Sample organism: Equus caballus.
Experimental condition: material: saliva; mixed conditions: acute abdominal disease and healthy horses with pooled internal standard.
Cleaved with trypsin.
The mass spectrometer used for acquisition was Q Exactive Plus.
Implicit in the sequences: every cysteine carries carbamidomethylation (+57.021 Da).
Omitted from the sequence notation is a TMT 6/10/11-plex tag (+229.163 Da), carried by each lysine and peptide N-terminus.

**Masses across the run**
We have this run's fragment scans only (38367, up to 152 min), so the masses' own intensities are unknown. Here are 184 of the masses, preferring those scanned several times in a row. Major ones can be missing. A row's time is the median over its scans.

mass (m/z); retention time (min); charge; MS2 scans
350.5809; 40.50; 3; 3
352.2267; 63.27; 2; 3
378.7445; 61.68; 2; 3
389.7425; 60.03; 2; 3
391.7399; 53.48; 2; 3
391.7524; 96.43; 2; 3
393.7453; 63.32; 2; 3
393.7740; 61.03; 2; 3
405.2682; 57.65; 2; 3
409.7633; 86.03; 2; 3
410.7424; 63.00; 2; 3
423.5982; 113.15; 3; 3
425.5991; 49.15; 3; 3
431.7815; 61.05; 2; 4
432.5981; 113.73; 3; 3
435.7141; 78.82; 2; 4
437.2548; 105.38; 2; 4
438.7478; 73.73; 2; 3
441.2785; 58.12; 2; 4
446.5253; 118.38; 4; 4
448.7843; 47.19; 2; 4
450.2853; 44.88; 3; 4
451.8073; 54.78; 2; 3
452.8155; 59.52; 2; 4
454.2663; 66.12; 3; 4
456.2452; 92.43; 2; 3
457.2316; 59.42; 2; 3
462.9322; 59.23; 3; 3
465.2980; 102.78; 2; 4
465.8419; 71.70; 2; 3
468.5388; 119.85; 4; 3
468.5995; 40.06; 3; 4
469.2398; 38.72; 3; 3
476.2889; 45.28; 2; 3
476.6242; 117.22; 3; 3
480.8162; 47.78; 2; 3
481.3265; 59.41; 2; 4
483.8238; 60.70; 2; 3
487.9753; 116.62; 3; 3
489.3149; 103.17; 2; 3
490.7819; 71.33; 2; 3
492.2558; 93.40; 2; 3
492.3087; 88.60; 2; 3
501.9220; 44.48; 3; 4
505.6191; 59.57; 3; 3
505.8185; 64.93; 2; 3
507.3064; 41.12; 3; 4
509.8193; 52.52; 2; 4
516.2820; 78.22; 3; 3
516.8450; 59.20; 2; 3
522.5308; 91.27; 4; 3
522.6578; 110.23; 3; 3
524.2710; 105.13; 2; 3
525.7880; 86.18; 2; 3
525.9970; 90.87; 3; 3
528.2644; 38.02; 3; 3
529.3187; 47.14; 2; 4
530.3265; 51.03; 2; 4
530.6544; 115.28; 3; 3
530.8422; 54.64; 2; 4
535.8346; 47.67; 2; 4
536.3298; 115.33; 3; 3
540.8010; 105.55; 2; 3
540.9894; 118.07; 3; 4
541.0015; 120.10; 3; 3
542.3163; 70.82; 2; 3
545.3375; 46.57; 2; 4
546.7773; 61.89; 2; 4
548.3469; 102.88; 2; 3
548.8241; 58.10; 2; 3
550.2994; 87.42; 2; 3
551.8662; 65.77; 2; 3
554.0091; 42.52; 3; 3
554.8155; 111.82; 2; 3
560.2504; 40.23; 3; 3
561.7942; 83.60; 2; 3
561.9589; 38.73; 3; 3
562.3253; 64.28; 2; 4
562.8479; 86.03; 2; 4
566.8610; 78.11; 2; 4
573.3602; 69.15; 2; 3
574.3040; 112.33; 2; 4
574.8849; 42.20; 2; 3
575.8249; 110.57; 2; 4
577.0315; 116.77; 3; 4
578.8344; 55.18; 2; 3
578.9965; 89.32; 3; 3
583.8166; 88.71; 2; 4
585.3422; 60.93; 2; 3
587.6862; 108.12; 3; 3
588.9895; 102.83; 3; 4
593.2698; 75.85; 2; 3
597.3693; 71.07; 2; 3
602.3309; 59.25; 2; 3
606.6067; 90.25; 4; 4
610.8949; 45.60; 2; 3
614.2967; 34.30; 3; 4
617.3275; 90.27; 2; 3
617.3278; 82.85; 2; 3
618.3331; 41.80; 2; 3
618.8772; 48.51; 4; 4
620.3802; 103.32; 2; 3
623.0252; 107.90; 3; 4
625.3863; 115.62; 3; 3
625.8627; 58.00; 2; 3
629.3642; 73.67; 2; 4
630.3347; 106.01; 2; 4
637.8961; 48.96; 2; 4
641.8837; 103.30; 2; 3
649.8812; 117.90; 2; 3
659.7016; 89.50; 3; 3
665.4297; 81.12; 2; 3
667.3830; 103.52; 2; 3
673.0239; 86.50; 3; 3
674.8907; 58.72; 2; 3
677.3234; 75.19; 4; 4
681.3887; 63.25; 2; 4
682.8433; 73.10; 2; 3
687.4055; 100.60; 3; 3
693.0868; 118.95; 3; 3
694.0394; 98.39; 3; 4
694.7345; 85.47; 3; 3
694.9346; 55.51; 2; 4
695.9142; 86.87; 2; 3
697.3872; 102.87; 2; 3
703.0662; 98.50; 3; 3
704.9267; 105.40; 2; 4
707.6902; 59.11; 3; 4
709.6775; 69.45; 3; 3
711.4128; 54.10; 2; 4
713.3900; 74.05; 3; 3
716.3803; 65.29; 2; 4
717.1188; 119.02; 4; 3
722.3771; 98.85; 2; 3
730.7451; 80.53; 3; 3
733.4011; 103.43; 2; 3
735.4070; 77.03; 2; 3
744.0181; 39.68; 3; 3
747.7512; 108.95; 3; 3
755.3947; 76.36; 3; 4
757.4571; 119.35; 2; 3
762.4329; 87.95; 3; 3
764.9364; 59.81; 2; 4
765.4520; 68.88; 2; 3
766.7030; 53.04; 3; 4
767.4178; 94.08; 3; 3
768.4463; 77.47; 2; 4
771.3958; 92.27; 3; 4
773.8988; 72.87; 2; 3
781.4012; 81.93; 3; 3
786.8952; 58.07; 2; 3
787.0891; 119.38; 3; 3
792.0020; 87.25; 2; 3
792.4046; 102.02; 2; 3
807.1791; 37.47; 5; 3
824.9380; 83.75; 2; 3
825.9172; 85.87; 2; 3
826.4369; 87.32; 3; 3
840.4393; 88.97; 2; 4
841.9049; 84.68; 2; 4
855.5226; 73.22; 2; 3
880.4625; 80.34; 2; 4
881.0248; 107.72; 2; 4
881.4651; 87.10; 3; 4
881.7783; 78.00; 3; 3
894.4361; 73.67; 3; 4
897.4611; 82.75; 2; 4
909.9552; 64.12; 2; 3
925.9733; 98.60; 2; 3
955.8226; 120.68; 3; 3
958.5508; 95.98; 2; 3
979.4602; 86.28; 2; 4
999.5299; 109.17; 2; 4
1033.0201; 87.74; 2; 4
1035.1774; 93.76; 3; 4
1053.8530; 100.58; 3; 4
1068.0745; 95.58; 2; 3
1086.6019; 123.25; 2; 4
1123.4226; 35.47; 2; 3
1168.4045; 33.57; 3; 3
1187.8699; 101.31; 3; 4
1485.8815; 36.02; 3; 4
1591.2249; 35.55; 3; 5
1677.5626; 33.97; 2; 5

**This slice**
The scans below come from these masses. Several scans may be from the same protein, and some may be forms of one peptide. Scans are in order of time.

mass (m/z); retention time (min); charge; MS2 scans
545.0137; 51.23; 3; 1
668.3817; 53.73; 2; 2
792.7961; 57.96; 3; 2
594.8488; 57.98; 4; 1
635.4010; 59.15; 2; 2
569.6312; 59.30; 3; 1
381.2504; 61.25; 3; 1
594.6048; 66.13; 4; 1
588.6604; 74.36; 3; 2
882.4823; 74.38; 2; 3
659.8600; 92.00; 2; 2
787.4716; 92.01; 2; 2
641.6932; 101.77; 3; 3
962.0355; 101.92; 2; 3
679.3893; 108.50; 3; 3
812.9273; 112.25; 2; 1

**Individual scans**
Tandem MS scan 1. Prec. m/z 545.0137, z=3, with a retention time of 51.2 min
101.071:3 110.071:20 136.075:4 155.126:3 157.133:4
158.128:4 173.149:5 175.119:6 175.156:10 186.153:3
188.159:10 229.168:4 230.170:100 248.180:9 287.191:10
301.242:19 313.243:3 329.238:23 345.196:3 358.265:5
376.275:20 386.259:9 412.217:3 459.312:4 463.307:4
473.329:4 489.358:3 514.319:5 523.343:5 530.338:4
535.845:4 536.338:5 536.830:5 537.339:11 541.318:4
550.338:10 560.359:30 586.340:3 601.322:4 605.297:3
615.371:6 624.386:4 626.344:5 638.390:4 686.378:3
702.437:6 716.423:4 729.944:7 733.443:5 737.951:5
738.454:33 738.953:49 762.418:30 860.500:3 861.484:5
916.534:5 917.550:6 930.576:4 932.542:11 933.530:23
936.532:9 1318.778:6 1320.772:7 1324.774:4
Possible identities:
* GVQTTKPSK - very high
Matched peaks: [(101.071, "immonium Q"), (230.170, "intact tag"), (287.191, "b1"), (358.265, "a2"), (376.275, "y1"), (386.259, "b2"), (459.312, "y4++"), (463.307, "y2"), (514.319, "b3"), (537.339, "b6++"), (560.359, "y3"), (615.371, "b4"), (624.386, "y7++")]

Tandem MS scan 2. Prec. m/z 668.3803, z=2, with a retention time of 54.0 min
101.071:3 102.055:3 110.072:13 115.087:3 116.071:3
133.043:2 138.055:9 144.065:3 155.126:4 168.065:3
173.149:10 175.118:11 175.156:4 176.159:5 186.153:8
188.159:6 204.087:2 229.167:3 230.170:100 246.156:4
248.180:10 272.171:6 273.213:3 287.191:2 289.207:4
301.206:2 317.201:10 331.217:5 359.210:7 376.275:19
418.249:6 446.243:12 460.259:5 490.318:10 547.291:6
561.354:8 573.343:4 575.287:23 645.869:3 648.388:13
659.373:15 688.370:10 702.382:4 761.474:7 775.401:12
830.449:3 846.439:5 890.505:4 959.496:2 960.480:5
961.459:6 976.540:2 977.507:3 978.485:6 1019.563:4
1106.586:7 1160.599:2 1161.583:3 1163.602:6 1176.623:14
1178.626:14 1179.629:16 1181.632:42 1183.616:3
Possible identities:
* SEELSANK - very high
Matched peaks: [(102.055, "immonium E"), (230.170, "intact tag"), (289.207, "a1"), (317.201, "b1"), (376.275, "y1"), (418.249, "a2"), (446.243, "b2"), (490.318, "y2"), (547.291, "a3"), (561.354, "y3"), (575.287, "b3"), (648.388, "y4"), (659.373, "precursor-H2O++"), (688.370, "b4"), (761.474, "y5"), (775.401, "b5"), (846.439, "b6"), (890.505, "y6"), (960.480, "b7"), (1019.563, "y7")]

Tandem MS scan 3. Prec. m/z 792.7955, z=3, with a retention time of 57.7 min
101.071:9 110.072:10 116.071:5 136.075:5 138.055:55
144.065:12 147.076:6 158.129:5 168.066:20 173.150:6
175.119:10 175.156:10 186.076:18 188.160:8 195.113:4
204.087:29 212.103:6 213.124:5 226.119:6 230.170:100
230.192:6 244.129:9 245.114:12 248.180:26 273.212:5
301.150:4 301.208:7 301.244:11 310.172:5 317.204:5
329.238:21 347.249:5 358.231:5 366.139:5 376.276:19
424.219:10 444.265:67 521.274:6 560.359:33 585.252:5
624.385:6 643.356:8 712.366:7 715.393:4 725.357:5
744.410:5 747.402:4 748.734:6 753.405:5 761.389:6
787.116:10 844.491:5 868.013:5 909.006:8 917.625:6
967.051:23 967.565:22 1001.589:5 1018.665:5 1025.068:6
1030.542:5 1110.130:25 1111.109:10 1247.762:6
Against scan 1, this peptide measures about 743.35 Da heavier. The peaks in common include scan 1's y1, y3 and y7++. Shifted by that mass, divided by the ion's charge: that scan's b1 to 1030.542 (b9 here), b6++ to 909.006 (b14++ here).
Possible identities:
* VN[Deamidated]GAATTQGVQTTKPSK - very high
Matched peaks: [(101.071, "immonium Q"), (226.119, "internal AAT-H2O"), (230.170, "intact tag"), (244.129, "internal AAT"), (301.150, "internal GAAT"), (301.244, "a1"), (329.238, "b1"), (376.276, "y1"), (444.265, "b2"), (560.359, "y3"), (624.385, "y7++"), (643.356, "b5"), (744.410, "b6"), (787.116, "precursor-NH3+++"), (909.006, "b14++"), (917.625, "y4"), (967.051, "y15++"), (1018.665, "y5"), (1030.542, "b9"), (1247.762, "y7")]

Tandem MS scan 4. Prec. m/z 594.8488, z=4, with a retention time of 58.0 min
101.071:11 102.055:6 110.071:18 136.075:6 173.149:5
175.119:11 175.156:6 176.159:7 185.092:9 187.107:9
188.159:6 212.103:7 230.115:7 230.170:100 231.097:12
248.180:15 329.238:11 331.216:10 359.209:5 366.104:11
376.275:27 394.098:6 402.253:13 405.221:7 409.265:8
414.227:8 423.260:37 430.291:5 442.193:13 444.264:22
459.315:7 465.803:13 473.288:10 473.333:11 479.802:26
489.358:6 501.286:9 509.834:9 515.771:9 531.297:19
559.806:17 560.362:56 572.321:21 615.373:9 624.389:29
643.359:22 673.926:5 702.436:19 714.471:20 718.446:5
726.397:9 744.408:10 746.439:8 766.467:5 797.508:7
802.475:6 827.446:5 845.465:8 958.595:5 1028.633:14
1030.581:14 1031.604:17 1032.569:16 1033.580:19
The same neutral mass as scan 3, in a different charge state and at about the same time. The peaks in common include that scan's b1, b2, b5, b6, y1, y3 and y7++.
Possible identities:
* VN[Deamidated]GAATTQGVQTTKPSK - very high
Matched peaks: [(101.071, "immonium Q"), (230.170, "intact tag"), (329.238, "b1"), (376.275, "y1"), (444.264, "b2"), (459.315, "y4++"), (473.288, "a3"), (501.286, "b3"), (509.834, "y5++"), (560.362, "y3"), (572.321, "b4"), (615.373, "y7-H2O++"), (624.389, "y7++"), (643.359, "b5"), (673.926, "y8++"), (702.436, "y9++"), (726.397, "b6-H2O"), (744.408, "b6"), (766.467, "y10++"), (827.446, "b7-H2O"), (845.465, "b7")]

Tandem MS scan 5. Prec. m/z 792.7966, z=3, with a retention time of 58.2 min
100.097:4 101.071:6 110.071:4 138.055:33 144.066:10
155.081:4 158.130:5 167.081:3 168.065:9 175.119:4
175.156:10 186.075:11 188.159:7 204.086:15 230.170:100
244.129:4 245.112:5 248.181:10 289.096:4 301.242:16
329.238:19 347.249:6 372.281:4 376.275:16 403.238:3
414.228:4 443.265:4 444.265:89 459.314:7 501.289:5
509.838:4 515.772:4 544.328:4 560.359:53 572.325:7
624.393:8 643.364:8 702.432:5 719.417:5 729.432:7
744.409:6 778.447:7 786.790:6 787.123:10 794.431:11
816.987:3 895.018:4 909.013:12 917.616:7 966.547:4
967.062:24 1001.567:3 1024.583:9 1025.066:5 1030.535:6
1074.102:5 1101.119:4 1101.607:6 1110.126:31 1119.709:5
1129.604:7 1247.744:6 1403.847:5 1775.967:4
The same neutral mass as scan 4, at another charge and at about the same time. The peaks in common include scan 4's b5, b6, y1, y3, y4++, y5++, y7++ and y9++.
Possible identities:
* VN[Deamidated]GAATTQGVQTTKPSK - very high
Matched peaks: [(101.071, "immonium Q"), (230.170, "intact tag"), (244.129, "internal AAT"), (301.242, "a1"), (329.238, "b1"), (376.275, "y1"), (444.265, "b2"), (459.314, "y4++"), (501.289, "b3"), (509.838, "y5++"), (544.328, "a4"), (560.359, "y3"), (572.325, "b4"), (624.393, "y7++"), (643.364, "b5"), (702.432, "y9++"), (744.409, "b6"), (786.790, "precursor-H2O+++"), (787.123, "precursor-NH3+++"), (816.987, "y11++"), (909.013, "b14++"), (917.616, "y4"), (967.062, "y15++"), (1024.583, "y16++"), (1030.535, "b9"), (1101.607, "a10"), (1119.709, "y6"), (1129.604, "b10"), (1403.847, "y9")]

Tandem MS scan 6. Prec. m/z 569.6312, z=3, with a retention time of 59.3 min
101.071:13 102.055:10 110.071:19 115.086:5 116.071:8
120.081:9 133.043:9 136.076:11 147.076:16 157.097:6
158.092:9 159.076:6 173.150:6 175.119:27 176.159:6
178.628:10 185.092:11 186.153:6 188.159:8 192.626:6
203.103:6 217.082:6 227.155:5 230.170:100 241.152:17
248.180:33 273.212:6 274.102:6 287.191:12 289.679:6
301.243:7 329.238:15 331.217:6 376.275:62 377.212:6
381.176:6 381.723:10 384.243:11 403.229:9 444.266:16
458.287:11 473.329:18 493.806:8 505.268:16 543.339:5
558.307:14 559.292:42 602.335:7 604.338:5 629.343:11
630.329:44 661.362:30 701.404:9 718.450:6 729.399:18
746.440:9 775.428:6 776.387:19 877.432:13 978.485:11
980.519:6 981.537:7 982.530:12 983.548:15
Possible identities:
* VN[Deamidated]DAVTTDGVQTTR - very high
Matched peaks: [(101.071, "immonium Q"), (158.092, "y1-NH3"), (175.119, "y1"), (230.170, "intact tag"), (274.102, "internal TDG"), (301.243, "a1"), (329.238, "b1"), (377.212, "y3"), (444.266, "b2"), (505.268, "y4"), (559.292, "b3"), (602.335, "a4"), (604.338, "y5"), (630.329, "b4"), (661.362, "y6"), (701.404, "a5"), (729.399, "b5"), (776.387, "y7"), (877.432, "y8"), (978.485, "y9")]

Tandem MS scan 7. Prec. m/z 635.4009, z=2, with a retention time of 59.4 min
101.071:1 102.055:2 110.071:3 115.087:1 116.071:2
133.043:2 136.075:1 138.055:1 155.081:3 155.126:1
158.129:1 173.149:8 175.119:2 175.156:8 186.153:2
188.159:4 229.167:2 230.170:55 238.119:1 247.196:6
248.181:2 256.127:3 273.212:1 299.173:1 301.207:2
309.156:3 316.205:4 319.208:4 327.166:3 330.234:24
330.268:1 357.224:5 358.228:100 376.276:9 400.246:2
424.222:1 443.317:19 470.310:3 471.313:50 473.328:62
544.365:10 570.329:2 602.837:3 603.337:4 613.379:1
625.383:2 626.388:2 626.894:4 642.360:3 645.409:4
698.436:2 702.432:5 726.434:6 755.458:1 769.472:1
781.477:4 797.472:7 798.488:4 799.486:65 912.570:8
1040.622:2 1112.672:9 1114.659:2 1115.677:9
Possible identities:
* QIPGTAPK - very high
Matched peaks: [(101.071, "immonium Q"), (155.081, "internal PG"), (230.170, "intact tag"), (238.119, "internal PGT-H2O"), (256.127, "internal PGT"), (327.166, "internal PGTA"), (330.234, "a1"), (358.228, "b1"), (376.276, "y1"), (400.246, "y6++"), (443.317, "a2"), (471.313, "b2"), (473.328, "y2"), (544.365, "y3"), (625.383, "b4"), (626.388, "precursor-H2O++"), (645.409, "y4"), (698.436, "a5"), (702.432, "y5"), (726.434, "b5"), (769.472, "a6"), (781.477, "y6-H2O"), (797.472, "b6"), (799.486, "y6"), (912.570, "y7")]

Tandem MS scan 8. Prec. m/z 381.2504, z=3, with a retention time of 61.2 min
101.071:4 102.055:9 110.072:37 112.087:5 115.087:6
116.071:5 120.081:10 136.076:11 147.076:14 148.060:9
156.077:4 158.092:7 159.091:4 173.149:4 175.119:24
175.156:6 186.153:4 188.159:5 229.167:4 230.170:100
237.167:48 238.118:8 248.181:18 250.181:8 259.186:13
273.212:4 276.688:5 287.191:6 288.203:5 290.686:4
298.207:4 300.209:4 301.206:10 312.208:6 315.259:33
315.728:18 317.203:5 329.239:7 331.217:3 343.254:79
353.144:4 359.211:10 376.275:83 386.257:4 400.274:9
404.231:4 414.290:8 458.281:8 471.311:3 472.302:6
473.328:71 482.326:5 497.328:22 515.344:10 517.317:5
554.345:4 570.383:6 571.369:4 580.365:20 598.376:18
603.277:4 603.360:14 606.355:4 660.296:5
Relative to scan 7, the neutral mass is about 128.06 Da lighter. Recurring here: that scan's y1 and y2. Moved by the same mass: that scan's b2 to 343.254 (b1 here), b4 to 497.328 (b3 here), b5 to 598.376 (b4 here).
Possible identities:
* IPGTAPK - high
* LPGTAPK - very low
Matched peaks (first sequence): [(230.170, "intact tag"), (237.167, "y2++"), (315.259, "a1"), (343.254, "b1"), (376.275, "y1"), (473.328, "y2"), (497.328, "b3"), (570.383, "a4"), (571.369, "precursor++"), (580.365, "b4-H2O"), (598.376, "b4")]

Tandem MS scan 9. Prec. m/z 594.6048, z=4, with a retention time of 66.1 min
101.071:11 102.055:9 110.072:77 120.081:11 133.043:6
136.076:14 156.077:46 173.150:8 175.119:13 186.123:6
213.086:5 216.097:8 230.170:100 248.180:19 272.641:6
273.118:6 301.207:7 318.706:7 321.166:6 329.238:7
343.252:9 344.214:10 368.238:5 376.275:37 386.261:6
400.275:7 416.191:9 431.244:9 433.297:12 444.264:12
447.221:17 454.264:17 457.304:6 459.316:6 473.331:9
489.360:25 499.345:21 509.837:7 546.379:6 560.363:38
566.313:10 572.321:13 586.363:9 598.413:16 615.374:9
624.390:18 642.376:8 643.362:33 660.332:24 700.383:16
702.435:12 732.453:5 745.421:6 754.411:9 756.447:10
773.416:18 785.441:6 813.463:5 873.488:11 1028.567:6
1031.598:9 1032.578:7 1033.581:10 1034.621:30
Against scan 3, the neutral mass is about 0.97 Da lighter. The peaks in common include that scan's b1, y1, y3 and y7++. Moved by the same mass: that scan's b5 to 642.376.
Possible identities:
* VNGAATTQGVQTTKPSK - very high
Matched peaks: [(101.071, "immonium Q"), (230.170, "intact tag"), (329.238, "b1"), (376.275, "y1"), (459.316, "y4++"), (509.837, "y5++"), (560.363, "y3"), (624.390, "y7++"), (642.376, "b5"), (702.435, "y9++")]

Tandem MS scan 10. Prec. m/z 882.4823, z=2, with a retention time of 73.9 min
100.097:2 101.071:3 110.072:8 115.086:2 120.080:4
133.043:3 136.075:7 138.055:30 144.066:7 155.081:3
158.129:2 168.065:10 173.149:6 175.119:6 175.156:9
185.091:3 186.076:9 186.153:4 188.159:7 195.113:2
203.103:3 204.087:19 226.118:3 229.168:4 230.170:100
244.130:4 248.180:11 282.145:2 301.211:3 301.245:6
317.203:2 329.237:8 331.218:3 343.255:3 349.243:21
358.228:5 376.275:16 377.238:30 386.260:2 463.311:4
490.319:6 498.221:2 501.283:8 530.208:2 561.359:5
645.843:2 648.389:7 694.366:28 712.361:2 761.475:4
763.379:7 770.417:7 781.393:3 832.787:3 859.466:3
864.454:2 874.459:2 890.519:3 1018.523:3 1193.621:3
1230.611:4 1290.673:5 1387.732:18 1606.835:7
Compared with scan 2, this peptide measures about 428.20 Da heavier. Shared peaks include that scan's y1, y2, y3, y4, y5 and y6. Shifted by that mass: that scan's b2 to 874.459 (b6 here).
Possible identities:
* FPPSSEELSANK - very high
Matched peaks: [(120.080, "immonium F"), (230.170, "intact tag"), (282.145, "internal PPS"), (349.243, "a1"), (376.275, "y1"), (377.238, "b1"), (490.319, "y2"), (498.221, "internal PPSSE"), (501.283, "y7-H2O++"), (530.208, "internal PSSEE"), (561.359, "y3"), (645.843, "y10++"), (648.389, "y4"), (694.366, "y11++"), (761.475, "y5"), (874.459, "b6"), (890.519, "y6"), (1193.621, "y9"), (1290.673, "y10"), (1387.732, "y11")]

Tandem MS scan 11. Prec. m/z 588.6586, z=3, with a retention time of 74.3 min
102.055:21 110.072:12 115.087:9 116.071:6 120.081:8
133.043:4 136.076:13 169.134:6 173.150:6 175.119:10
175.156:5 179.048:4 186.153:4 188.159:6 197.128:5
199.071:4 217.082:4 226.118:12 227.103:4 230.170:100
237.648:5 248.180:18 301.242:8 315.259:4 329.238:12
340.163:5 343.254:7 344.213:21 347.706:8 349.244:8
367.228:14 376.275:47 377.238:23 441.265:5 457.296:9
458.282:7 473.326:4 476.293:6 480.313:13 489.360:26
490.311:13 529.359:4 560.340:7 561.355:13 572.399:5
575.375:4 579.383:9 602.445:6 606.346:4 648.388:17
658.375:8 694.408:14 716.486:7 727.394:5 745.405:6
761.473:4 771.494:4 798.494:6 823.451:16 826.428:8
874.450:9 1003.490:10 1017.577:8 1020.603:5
Same neutral mass as scan 10, at another charge and at about the same time. Shared peaks include scan 10's b1, b6, y1, y3, y4 and y5.
Possible identities:
* FPPSSEELSANK - very high
Matched peaks: [(102.055, "immonium E"), (120.081, "immonium F"), (230.170, "intact tag"), (349.244, "a1"), (376.275, "y1"), (377.238, "b1"), (561.355, "y3"), (648.388, "y4"), (658.375, "b4"), (727.394, "b5-H2O"), (745.405, "b5"), (761.473, "y5"), (874.450, "b6"), (1003.490, "b7")]

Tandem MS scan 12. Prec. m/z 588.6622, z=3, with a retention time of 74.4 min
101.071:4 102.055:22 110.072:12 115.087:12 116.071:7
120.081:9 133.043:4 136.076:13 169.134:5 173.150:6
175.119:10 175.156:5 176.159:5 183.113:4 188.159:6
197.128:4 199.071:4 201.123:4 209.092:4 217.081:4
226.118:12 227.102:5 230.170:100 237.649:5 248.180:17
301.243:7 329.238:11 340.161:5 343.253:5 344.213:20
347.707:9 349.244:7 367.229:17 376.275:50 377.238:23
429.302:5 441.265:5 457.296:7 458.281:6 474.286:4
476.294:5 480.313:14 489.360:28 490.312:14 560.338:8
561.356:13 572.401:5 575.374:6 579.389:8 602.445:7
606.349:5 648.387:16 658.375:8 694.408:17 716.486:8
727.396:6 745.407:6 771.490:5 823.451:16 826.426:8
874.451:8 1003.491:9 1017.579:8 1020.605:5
Same precursor as scan 11 and at about the same time. Shared peaks include scan 11's b1, b4, b5, b6, b7, y1, y3 and y4.
Possible identities:
* FPPSSEELSANK - high
Matched peaks: [(102.055, "immonium E"), (120.081, "immonium F"), (230.170, "intact tag"), (349.244, "a1"), (376.275, "y1"), (377.238, "b1"), (474.286, "b2"), (561.356, "y3"), (648.387, "y4"), (658.375, "b4"), (727.396, "b5-H2O"), (745.407, "b5"), (874.451, "b6"), (1003.491, "b7")]

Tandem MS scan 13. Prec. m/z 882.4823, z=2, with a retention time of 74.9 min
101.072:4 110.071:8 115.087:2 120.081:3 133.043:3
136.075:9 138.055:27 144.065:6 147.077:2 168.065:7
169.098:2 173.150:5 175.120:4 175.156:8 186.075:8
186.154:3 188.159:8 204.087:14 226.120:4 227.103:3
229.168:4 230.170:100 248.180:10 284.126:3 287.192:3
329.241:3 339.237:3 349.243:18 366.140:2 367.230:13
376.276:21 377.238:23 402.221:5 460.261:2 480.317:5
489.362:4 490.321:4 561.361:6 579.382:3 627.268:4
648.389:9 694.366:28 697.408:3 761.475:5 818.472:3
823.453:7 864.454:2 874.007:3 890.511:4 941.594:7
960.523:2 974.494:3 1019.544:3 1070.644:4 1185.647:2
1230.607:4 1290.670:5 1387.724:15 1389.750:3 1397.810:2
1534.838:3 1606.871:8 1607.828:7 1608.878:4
The same precursor as scan 10. The peaks in common include scan 10's y2, y3, y4, y5, y6, y10, y11 and y11++.
Possible identities:
* FPPSSEELSANK - very high
Matched peaks: [(120.081, "immonium F"), (230.170, "intact tag"), (349.243, "a1"), (376.276, "y1"), (377.238, "b1"), (490.321, "y2"), (561.361, "y3"), (648.389, "y4"), (694.366, "y11++"), (761.475, "y5"), (890.511, "y6"), (1019.544, "y7"), (1290.670, "y10"), (1387.724, "y11")]

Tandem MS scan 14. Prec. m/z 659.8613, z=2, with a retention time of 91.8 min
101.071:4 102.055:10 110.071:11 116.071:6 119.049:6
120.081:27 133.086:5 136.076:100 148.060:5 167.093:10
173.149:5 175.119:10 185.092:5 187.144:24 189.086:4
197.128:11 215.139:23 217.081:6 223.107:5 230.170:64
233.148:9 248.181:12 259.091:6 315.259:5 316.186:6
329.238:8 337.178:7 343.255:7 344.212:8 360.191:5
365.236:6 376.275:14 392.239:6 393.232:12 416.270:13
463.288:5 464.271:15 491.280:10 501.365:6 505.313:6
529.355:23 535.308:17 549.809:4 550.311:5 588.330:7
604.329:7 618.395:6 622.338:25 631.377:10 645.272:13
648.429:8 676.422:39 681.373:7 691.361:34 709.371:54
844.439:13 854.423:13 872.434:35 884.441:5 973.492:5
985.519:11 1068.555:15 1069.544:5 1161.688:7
Possible identities:
* YAASSYLTLT - very high
Matched peaks: [(102.055, "y1-H2O"), (136.076, "immonium Y"), (215.139, "y2-H2O"), (230.170, "intact tag"), (233.148, "y2"), (316.186, "y3-H2O"), (365.236, "a1"), (393.232, "b1"), (464.271, "b2"), (535.308, "b3"), (604.329, "b4-H2O"), (622.338, "b4"), (681.373, "a5"), (691.361, "b5-H2O"), (709.371, "b5"), (844.439, "a6"), (854.423, "b6-H2O"), (872.434, "b6"), (985.519, "b7"), (1068.555, "b8-H2O")]

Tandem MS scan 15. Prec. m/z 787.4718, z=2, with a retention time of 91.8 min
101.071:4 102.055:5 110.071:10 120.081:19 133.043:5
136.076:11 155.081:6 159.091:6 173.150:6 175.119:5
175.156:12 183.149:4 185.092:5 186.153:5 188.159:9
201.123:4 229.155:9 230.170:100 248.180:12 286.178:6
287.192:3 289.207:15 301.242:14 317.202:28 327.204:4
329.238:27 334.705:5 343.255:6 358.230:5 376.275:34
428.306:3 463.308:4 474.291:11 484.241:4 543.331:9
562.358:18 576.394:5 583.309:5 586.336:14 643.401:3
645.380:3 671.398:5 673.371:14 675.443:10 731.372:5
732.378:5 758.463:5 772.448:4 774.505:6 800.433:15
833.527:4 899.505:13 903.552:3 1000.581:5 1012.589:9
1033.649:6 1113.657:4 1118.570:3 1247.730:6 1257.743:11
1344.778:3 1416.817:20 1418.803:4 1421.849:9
Possible identities:
* SPSGLEVIWK - very high
Matched peaks: [(102.055, "immonium E"), (159.091, "immonium W"), (230.170, "intact tag"), (289.207, "a1"), (317.202, "b1"), (376.275, "y1"), (484.241, "internal PSGLE"), (562.358, "y2"), (583.309, "internal PSGLEV"), (643.401, "a5"), (671.398, "b5"), (675.443, "y3"), (774.505, "y4"), (800.433, "b6"), (899.505, "b7"), (903.552, "y5"), (1012.589, "b8"), (1257.743, "y9")]

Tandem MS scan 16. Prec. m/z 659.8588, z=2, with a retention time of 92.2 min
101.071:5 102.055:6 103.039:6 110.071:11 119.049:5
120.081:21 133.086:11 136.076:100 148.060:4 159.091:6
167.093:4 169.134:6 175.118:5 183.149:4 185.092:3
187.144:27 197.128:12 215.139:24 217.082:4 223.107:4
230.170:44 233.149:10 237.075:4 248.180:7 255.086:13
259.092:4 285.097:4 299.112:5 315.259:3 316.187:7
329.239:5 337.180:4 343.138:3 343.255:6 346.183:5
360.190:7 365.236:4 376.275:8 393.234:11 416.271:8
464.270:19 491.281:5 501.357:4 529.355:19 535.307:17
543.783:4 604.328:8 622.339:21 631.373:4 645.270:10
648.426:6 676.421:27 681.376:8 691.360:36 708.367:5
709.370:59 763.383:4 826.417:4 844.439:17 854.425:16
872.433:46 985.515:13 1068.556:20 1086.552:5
Same precursor as scan 14. Recurring here: scan 14's b1, b2, b3, b4, b5, b6, b7 and y2.
Possible identities:
* YAASSYLTLT - very high
Matched peaks: [(102.055, "y1-H2O"), (136.076, "immonium Y"), (215.139, "y2-H2O"), (230.170, "intact tag"), (233.149, "y2"), (316.187, "y3-H2O"), (365.236, "a1"), (393.234, "b1"), (464.270, "b2"), (535.307, "b3"), (604.328, "b4-H2O"), (622.339, "b4"), (681.376, "a5"), (691.360, "b5-H2O"), (709.370, "b5"), (844.439, "a6"), (854.425, "b6-H2O"), (872.433, "b6"), (985.515, "b7"), (1068.556, "b8-H2O")]

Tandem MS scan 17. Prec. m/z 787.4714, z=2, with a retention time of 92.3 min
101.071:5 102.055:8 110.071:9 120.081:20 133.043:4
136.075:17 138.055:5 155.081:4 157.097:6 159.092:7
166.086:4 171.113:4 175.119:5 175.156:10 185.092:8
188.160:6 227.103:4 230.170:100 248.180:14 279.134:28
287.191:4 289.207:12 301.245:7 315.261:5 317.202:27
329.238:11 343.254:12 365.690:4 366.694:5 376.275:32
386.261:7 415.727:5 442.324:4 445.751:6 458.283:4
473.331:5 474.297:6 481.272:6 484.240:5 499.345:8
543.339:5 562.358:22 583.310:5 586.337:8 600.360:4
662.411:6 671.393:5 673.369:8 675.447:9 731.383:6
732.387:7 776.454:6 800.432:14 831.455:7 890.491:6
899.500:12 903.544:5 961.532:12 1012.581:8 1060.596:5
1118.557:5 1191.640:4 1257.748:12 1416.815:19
Same precursor as scan 15. Shared peaks include that scan's b6, b7, b8, y1, y2, y3, y5 and y9.
Possible identities:
* SPSGLEVIWK - very high
Matched peaks: [(102.055, "immonium E"), (159.092, "immonium W"), (230.170, "intact tag"), (289.207, "a1"), (317.202, "b1"), (376.275, "y1"), (386.261, "a2"), (484.240, "internal PSGLE"), (562.358, "y2"), (583.310, "internal PSGLEV"), (671.393, "b5"), (675.447, "y3"), (800.432, "b6"), (899.500, "b7"), (903.544, "y5"), (1012.581, "b8"), (1257.748, "y9")]

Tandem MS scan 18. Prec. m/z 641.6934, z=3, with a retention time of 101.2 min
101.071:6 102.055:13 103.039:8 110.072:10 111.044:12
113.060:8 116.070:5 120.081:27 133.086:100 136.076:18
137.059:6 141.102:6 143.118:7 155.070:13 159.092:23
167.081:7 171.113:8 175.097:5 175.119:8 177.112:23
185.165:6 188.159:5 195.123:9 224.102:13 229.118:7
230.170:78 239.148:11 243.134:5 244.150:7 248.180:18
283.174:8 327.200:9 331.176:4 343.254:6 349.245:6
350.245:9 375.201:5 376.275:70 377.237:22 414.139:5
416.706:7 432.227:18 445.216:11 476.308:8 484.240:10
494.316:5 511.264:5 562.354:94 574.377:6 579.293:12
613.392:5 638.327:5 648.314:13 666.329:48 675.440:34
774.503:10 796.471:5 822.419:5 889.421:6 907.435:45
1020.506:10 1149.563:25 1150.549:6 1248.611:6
Against scan 15, this peptide measures about 349.13 Da heavier. The peaks in common include scan 15's y1, y2, y3 and y4. Moved by the same mass: scan 15's b1 to 666.329 (b4 here), b5 to 1020.506 (b8 here), b6 to 1149.563 (b9 here), b7 to 1248.611 (b10 here).
Possible identities:
* SDFSPSGLEVIWK - very high
Matched peaks: [(102.055, "immonium E"), (120.081, "immonium F"), (143.118, "internal GL-CO"), (159.092, "immonium W"), (171.113, "internal GL"), (229.118, "internal EV"), (230.170, "intact tag"), (243.134, "internal LE"), (376.275, "y1"), (432.227, "b2"), (484.240, "internal PSGLE"), (562.354, "y2"), (579.293, "b3"), (648.314, "b4-H2O"), (666.329, "b4"), (675.440, "y3"), (774.503, "y4"), (889.421, "b7-H2O"), (907.435, "b7"), (1020.506, "b8"), (1149.563, "b9"), (1248.611, "b10")]

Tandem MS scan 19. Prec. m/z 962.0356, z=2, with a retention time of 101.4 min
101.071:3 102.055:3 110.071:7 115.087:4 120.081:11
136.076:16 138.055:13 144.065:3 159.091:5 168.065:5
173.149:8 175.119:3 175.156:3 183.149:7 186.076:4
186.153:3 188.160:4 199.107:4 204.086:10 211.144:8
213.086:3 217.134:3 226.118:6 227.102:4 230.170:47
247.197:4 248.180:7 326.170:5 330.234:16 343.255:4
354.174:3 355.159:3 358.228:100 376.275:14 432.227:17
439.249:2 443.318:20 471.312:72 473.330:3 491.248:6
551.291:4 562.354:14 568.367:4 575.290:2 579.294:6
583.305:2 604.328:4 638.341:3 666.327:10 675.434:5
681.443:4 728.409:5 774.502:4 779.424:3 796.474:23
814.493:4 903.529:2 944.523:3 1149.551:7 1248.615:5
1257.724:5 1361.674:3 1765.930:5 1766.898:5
Same neutral mass as scan 18, at another charge and at about the same time. Shared peaks include that scan's b3, b4, b9, b10, y1, y2, y3 and y4.
Possible identities:
* SDFSPSGLEVIWK - very high
Matched peaks: [(102.055, "immonium E"), (120.081, "immonium F"), (159.091, "immonium W"), (230.170, "intact tag"), (376.275, "y1"), (432.227, "b2"), (551.291, "a3"), (562.354, "y2"), (579.294, "b3"), (666.327, "b4"), (675.434, "y3"), (774.502, "y4"), (903.529, "y5"), (1149.551, "b9"), (1248.615, "b10"), (1257.724, "y9")]

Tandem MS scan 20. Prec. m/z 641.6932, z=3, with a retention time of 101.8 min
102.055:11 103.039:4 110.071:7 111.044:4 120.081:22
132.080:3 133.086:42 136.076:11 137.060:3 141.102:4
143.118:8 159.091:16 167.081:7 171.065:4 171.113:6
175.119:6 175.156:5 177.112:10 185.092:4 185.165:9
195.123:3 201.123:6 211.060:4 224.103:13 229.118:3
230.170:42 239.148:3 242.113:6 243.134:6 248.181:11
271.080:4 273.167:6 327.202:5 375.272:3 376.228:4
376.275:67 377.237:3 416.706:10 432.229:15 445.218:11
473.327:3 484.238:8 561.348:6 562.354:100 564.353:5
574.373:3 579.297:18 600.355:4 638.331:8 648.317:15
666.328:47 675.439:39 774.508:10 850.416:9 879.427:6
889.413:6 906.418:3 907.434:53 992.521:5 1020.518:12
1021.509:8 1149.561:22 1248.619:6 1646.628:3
The same precursor as scan 18. Recurring here: that scan's b7, b8, b9, b10, y1, y2, y3 and y4.
Possible identities:
* SDFSPSGLEVIWK - very high
Matched peaks: [(102.055, "immonium E"), (120.081, "immonium F"), (143.118, "internal GL-CO"), (159.091, "immonium W"), (167.081, "internal SP-H2O"), (171.113, "internal GL"), (185.092, "internal SP"), (201.123, "internal EV-CO"), (224.103, "internal PSG-H2O"), (229.118, "internal EV"), (230.170, "intact tag"), (242.113, "internal PSG"), (243.134, "internal LE"), (273.167, "y2-NH3++"), (376.275, "y1"), (432.229, "b2"), (484.238, "internal PSGLE"), (562.354, "y2"), (579.297, "b3"), (638.331, "a4"), (648.317, "b4-H2O"), (666.328, "b4"), (675.439, "y3"), (774.508, "y4"), (850.416, "b6"), (907.434, "b7"), (992.521, "a8"), (1020.518, "b8"), (1149.561, "b9"), (1248.619, "b10")]

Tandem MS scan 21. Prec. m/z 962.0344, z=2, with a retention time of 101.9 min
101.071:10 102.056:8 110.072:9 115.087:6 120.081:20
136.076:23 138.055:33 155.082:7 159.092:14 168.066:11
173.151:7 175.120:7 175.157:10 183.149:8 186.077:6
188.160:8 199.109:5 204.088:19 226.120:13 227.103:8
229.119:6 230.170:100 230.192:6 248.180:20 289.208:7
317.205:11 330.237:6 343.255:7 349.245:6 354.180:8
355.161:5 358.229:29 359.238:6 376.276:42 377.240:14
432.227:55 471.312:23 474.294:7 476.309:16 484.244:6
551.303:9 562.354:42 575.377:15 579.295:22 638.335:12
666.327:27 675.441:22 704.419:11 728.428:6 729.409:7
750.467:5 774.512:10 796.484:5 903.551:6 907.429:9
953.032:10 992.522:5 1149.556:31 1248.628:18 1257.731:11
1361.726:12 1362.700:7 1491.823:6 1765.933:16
The same precursor as scan 19. Recurring here: that scan's b4, b9, b10, y1, y2, y3, y4 and y9.
Possible identities:
* SDFSPSGLEVIWK - very high
Matched peaks: [(102.056, "immonium E"), (120.081, "immonium F"), (159.092, "immonium W"), (229.119, "internal EV"), (230.170, "intact tag"), (289.208, "a1"), (317.205, "b1"), (376.276, "y1"), (432.227, "b2"), (551.303, "a3"), (562.354, "y2"), (579.295, "b3"), (638.335, "a4"), (666.327, "b4"), (675.441, "y3"), (774.512, "y4"), (903.551, "y5"), (907.429, "b7"), (953.032, "precursor-H2O++"), (1149.556, "b9"), (1248.628, "b10"), (1257.731, "y9"), (1361.726, "b11"), (1491.823, "y11")]

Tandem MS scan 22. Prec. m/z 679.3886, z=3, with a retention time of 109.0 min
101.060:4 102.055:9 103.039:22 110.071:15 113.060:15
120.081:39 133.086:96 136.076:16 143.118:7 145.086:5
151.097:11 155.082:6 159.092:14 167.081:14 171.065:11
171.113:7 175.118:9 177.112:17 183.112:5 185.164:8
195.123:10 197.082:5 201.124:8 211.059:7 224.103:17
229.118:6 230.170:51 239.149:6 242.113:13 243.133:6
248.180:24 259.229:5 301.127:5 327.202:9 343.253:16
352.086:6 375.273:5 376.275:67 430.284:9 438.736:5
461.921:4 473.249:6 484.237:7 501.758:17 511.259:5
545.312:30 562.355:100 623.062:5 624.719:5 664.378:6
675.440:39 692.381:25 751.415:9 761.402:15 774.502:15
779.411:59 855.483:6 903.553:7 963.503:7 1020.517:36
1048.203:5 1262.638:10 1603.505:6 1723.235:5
Against scan 18, this peptide measures about 113.09 Da heavier. The peaks in common include that scan's y1, y2, y3 and y4. Shifted by that mass: scan 18's b2 to 545.312 (b3 here), b3 to 692.381 (b4 here), b4 to 779.411 (b5 here), b7 to 1020.517 (b8 here), b9 to 1262.638 (b10 here).
Possible identities:
* ISDFSPSGLEVIWK - very high
Matched peaks: [(102.055, "immonium E"), (120.081, "immonium F"), (143.118, "internal GL-CO"), (159.092, "immonium W"), (171.113, "internal GL"), (201.124, "internal EV-CO"), (224.103, "internal PSG-H2O"), (229.118, "internal EV"), (230.170, "intact tag"), (242.113, "internal PSG"), (243.133, "internal LE"), (343.253, "b1"), (376.275, "y1"), (430.284, "b2"), (484.237, "internal PSGLE"), (545.312, "b3"), (562.355, "y2"), (664.378, "y10-NH3++"), (675.440, "y3"), (692.381, "b4"), (751.415, "a5"), (761.402, "b5-H2O"), (774.502, "y4"), (779.411, "b5"), (903.553, "y5"), (963.503, "b7"), (1020.517, "b8"), (1262.638, "b10")]

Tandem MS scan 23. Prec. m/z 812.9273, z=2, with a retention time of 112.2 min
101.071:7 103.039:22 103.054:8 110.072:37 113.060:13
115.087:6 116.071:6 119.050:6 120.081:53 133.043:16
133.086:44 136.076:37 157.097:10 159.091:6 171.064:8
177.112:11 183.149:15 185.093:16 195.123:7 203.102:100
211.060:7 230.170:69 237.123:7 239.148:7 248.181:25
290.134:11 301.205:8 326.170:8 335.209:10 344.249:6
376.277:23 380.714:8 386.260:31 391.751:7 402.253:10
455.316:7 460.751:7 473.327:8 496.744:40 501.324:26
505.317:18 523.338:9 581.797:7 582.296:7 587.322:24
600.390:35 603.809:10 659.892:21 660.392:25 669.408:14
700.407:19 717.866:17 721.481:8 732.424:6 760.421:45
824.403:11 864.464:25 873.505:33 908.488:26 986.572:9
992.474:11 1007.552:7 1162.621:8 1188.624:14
Possible identities:
* ATVVCLISDFSPS - very high
Matched peaks: [(120.081, "immonium F"), (133.043, "immonium C(cam)"), (185.093, "y2-H2O"), (203.102, "y2"), (230.170, "intact tag"), (290.134, "y3"), (301.205, "b1"), (402.253, "b2"), (473.327, "a3"), (501.324, "b3"), (600.390, "b4"), (732.424, "a5"), (760.421, "b5"), (873.505, "b6")]

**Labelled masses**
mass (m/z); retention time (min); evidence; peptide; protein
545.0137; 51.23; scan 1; GVQTTKPSK; a variant or close relative of IGL
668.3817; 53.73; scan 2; SEELSANK; IGL
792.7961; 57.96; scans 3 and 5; VN[Deamidated]GAATTQGVQTTKPSK; a variant or close relative of IGL
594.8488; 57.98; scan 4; VN[Deamidated]GAATTQGVQTTKPSK; a variant or close relative of IGL
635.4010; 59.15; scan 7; QIPGTAPK; IGL
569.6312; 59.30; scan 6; VN[Deamidated]DAVTTDGVQTTR; IGL
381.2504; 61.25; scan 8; IPGTAPK; IGL
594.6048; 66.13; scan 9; VNGAATTQGVQTTKPSK; a variant or close relative of IGL
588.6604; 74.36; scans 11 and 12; FPPSSEELSANK; IGL
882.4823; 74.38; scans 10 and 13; FPPSSEELSANK; IGL
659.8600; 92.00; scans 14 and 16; YAASSYLTLT; a variant or close relative of IGL
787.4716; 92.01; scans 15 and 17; SPSGLEVIWK; IGL
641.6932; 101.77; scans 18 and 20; SDFSPSGLEVIWK; IGL
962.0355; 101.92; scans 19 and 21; SDFSPSGLEVIWK; IGL
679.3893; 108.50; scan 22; ISDFSPSGLEVIWK; IGL
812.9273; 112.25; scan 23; ATVVCLISDFSPS; IGL

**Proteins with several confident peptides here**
- Scans 1, 2, 3, 4, 5, 6, 7, 8, 9, 10, 11, 12, 13, 14, 15, 16, 17, 18, 19, 20, 21, 22 and 23: 12 peptides of Immmunoglobulin lambda light chain variable region (IGL, A0A0A1E470) or of its close relatives.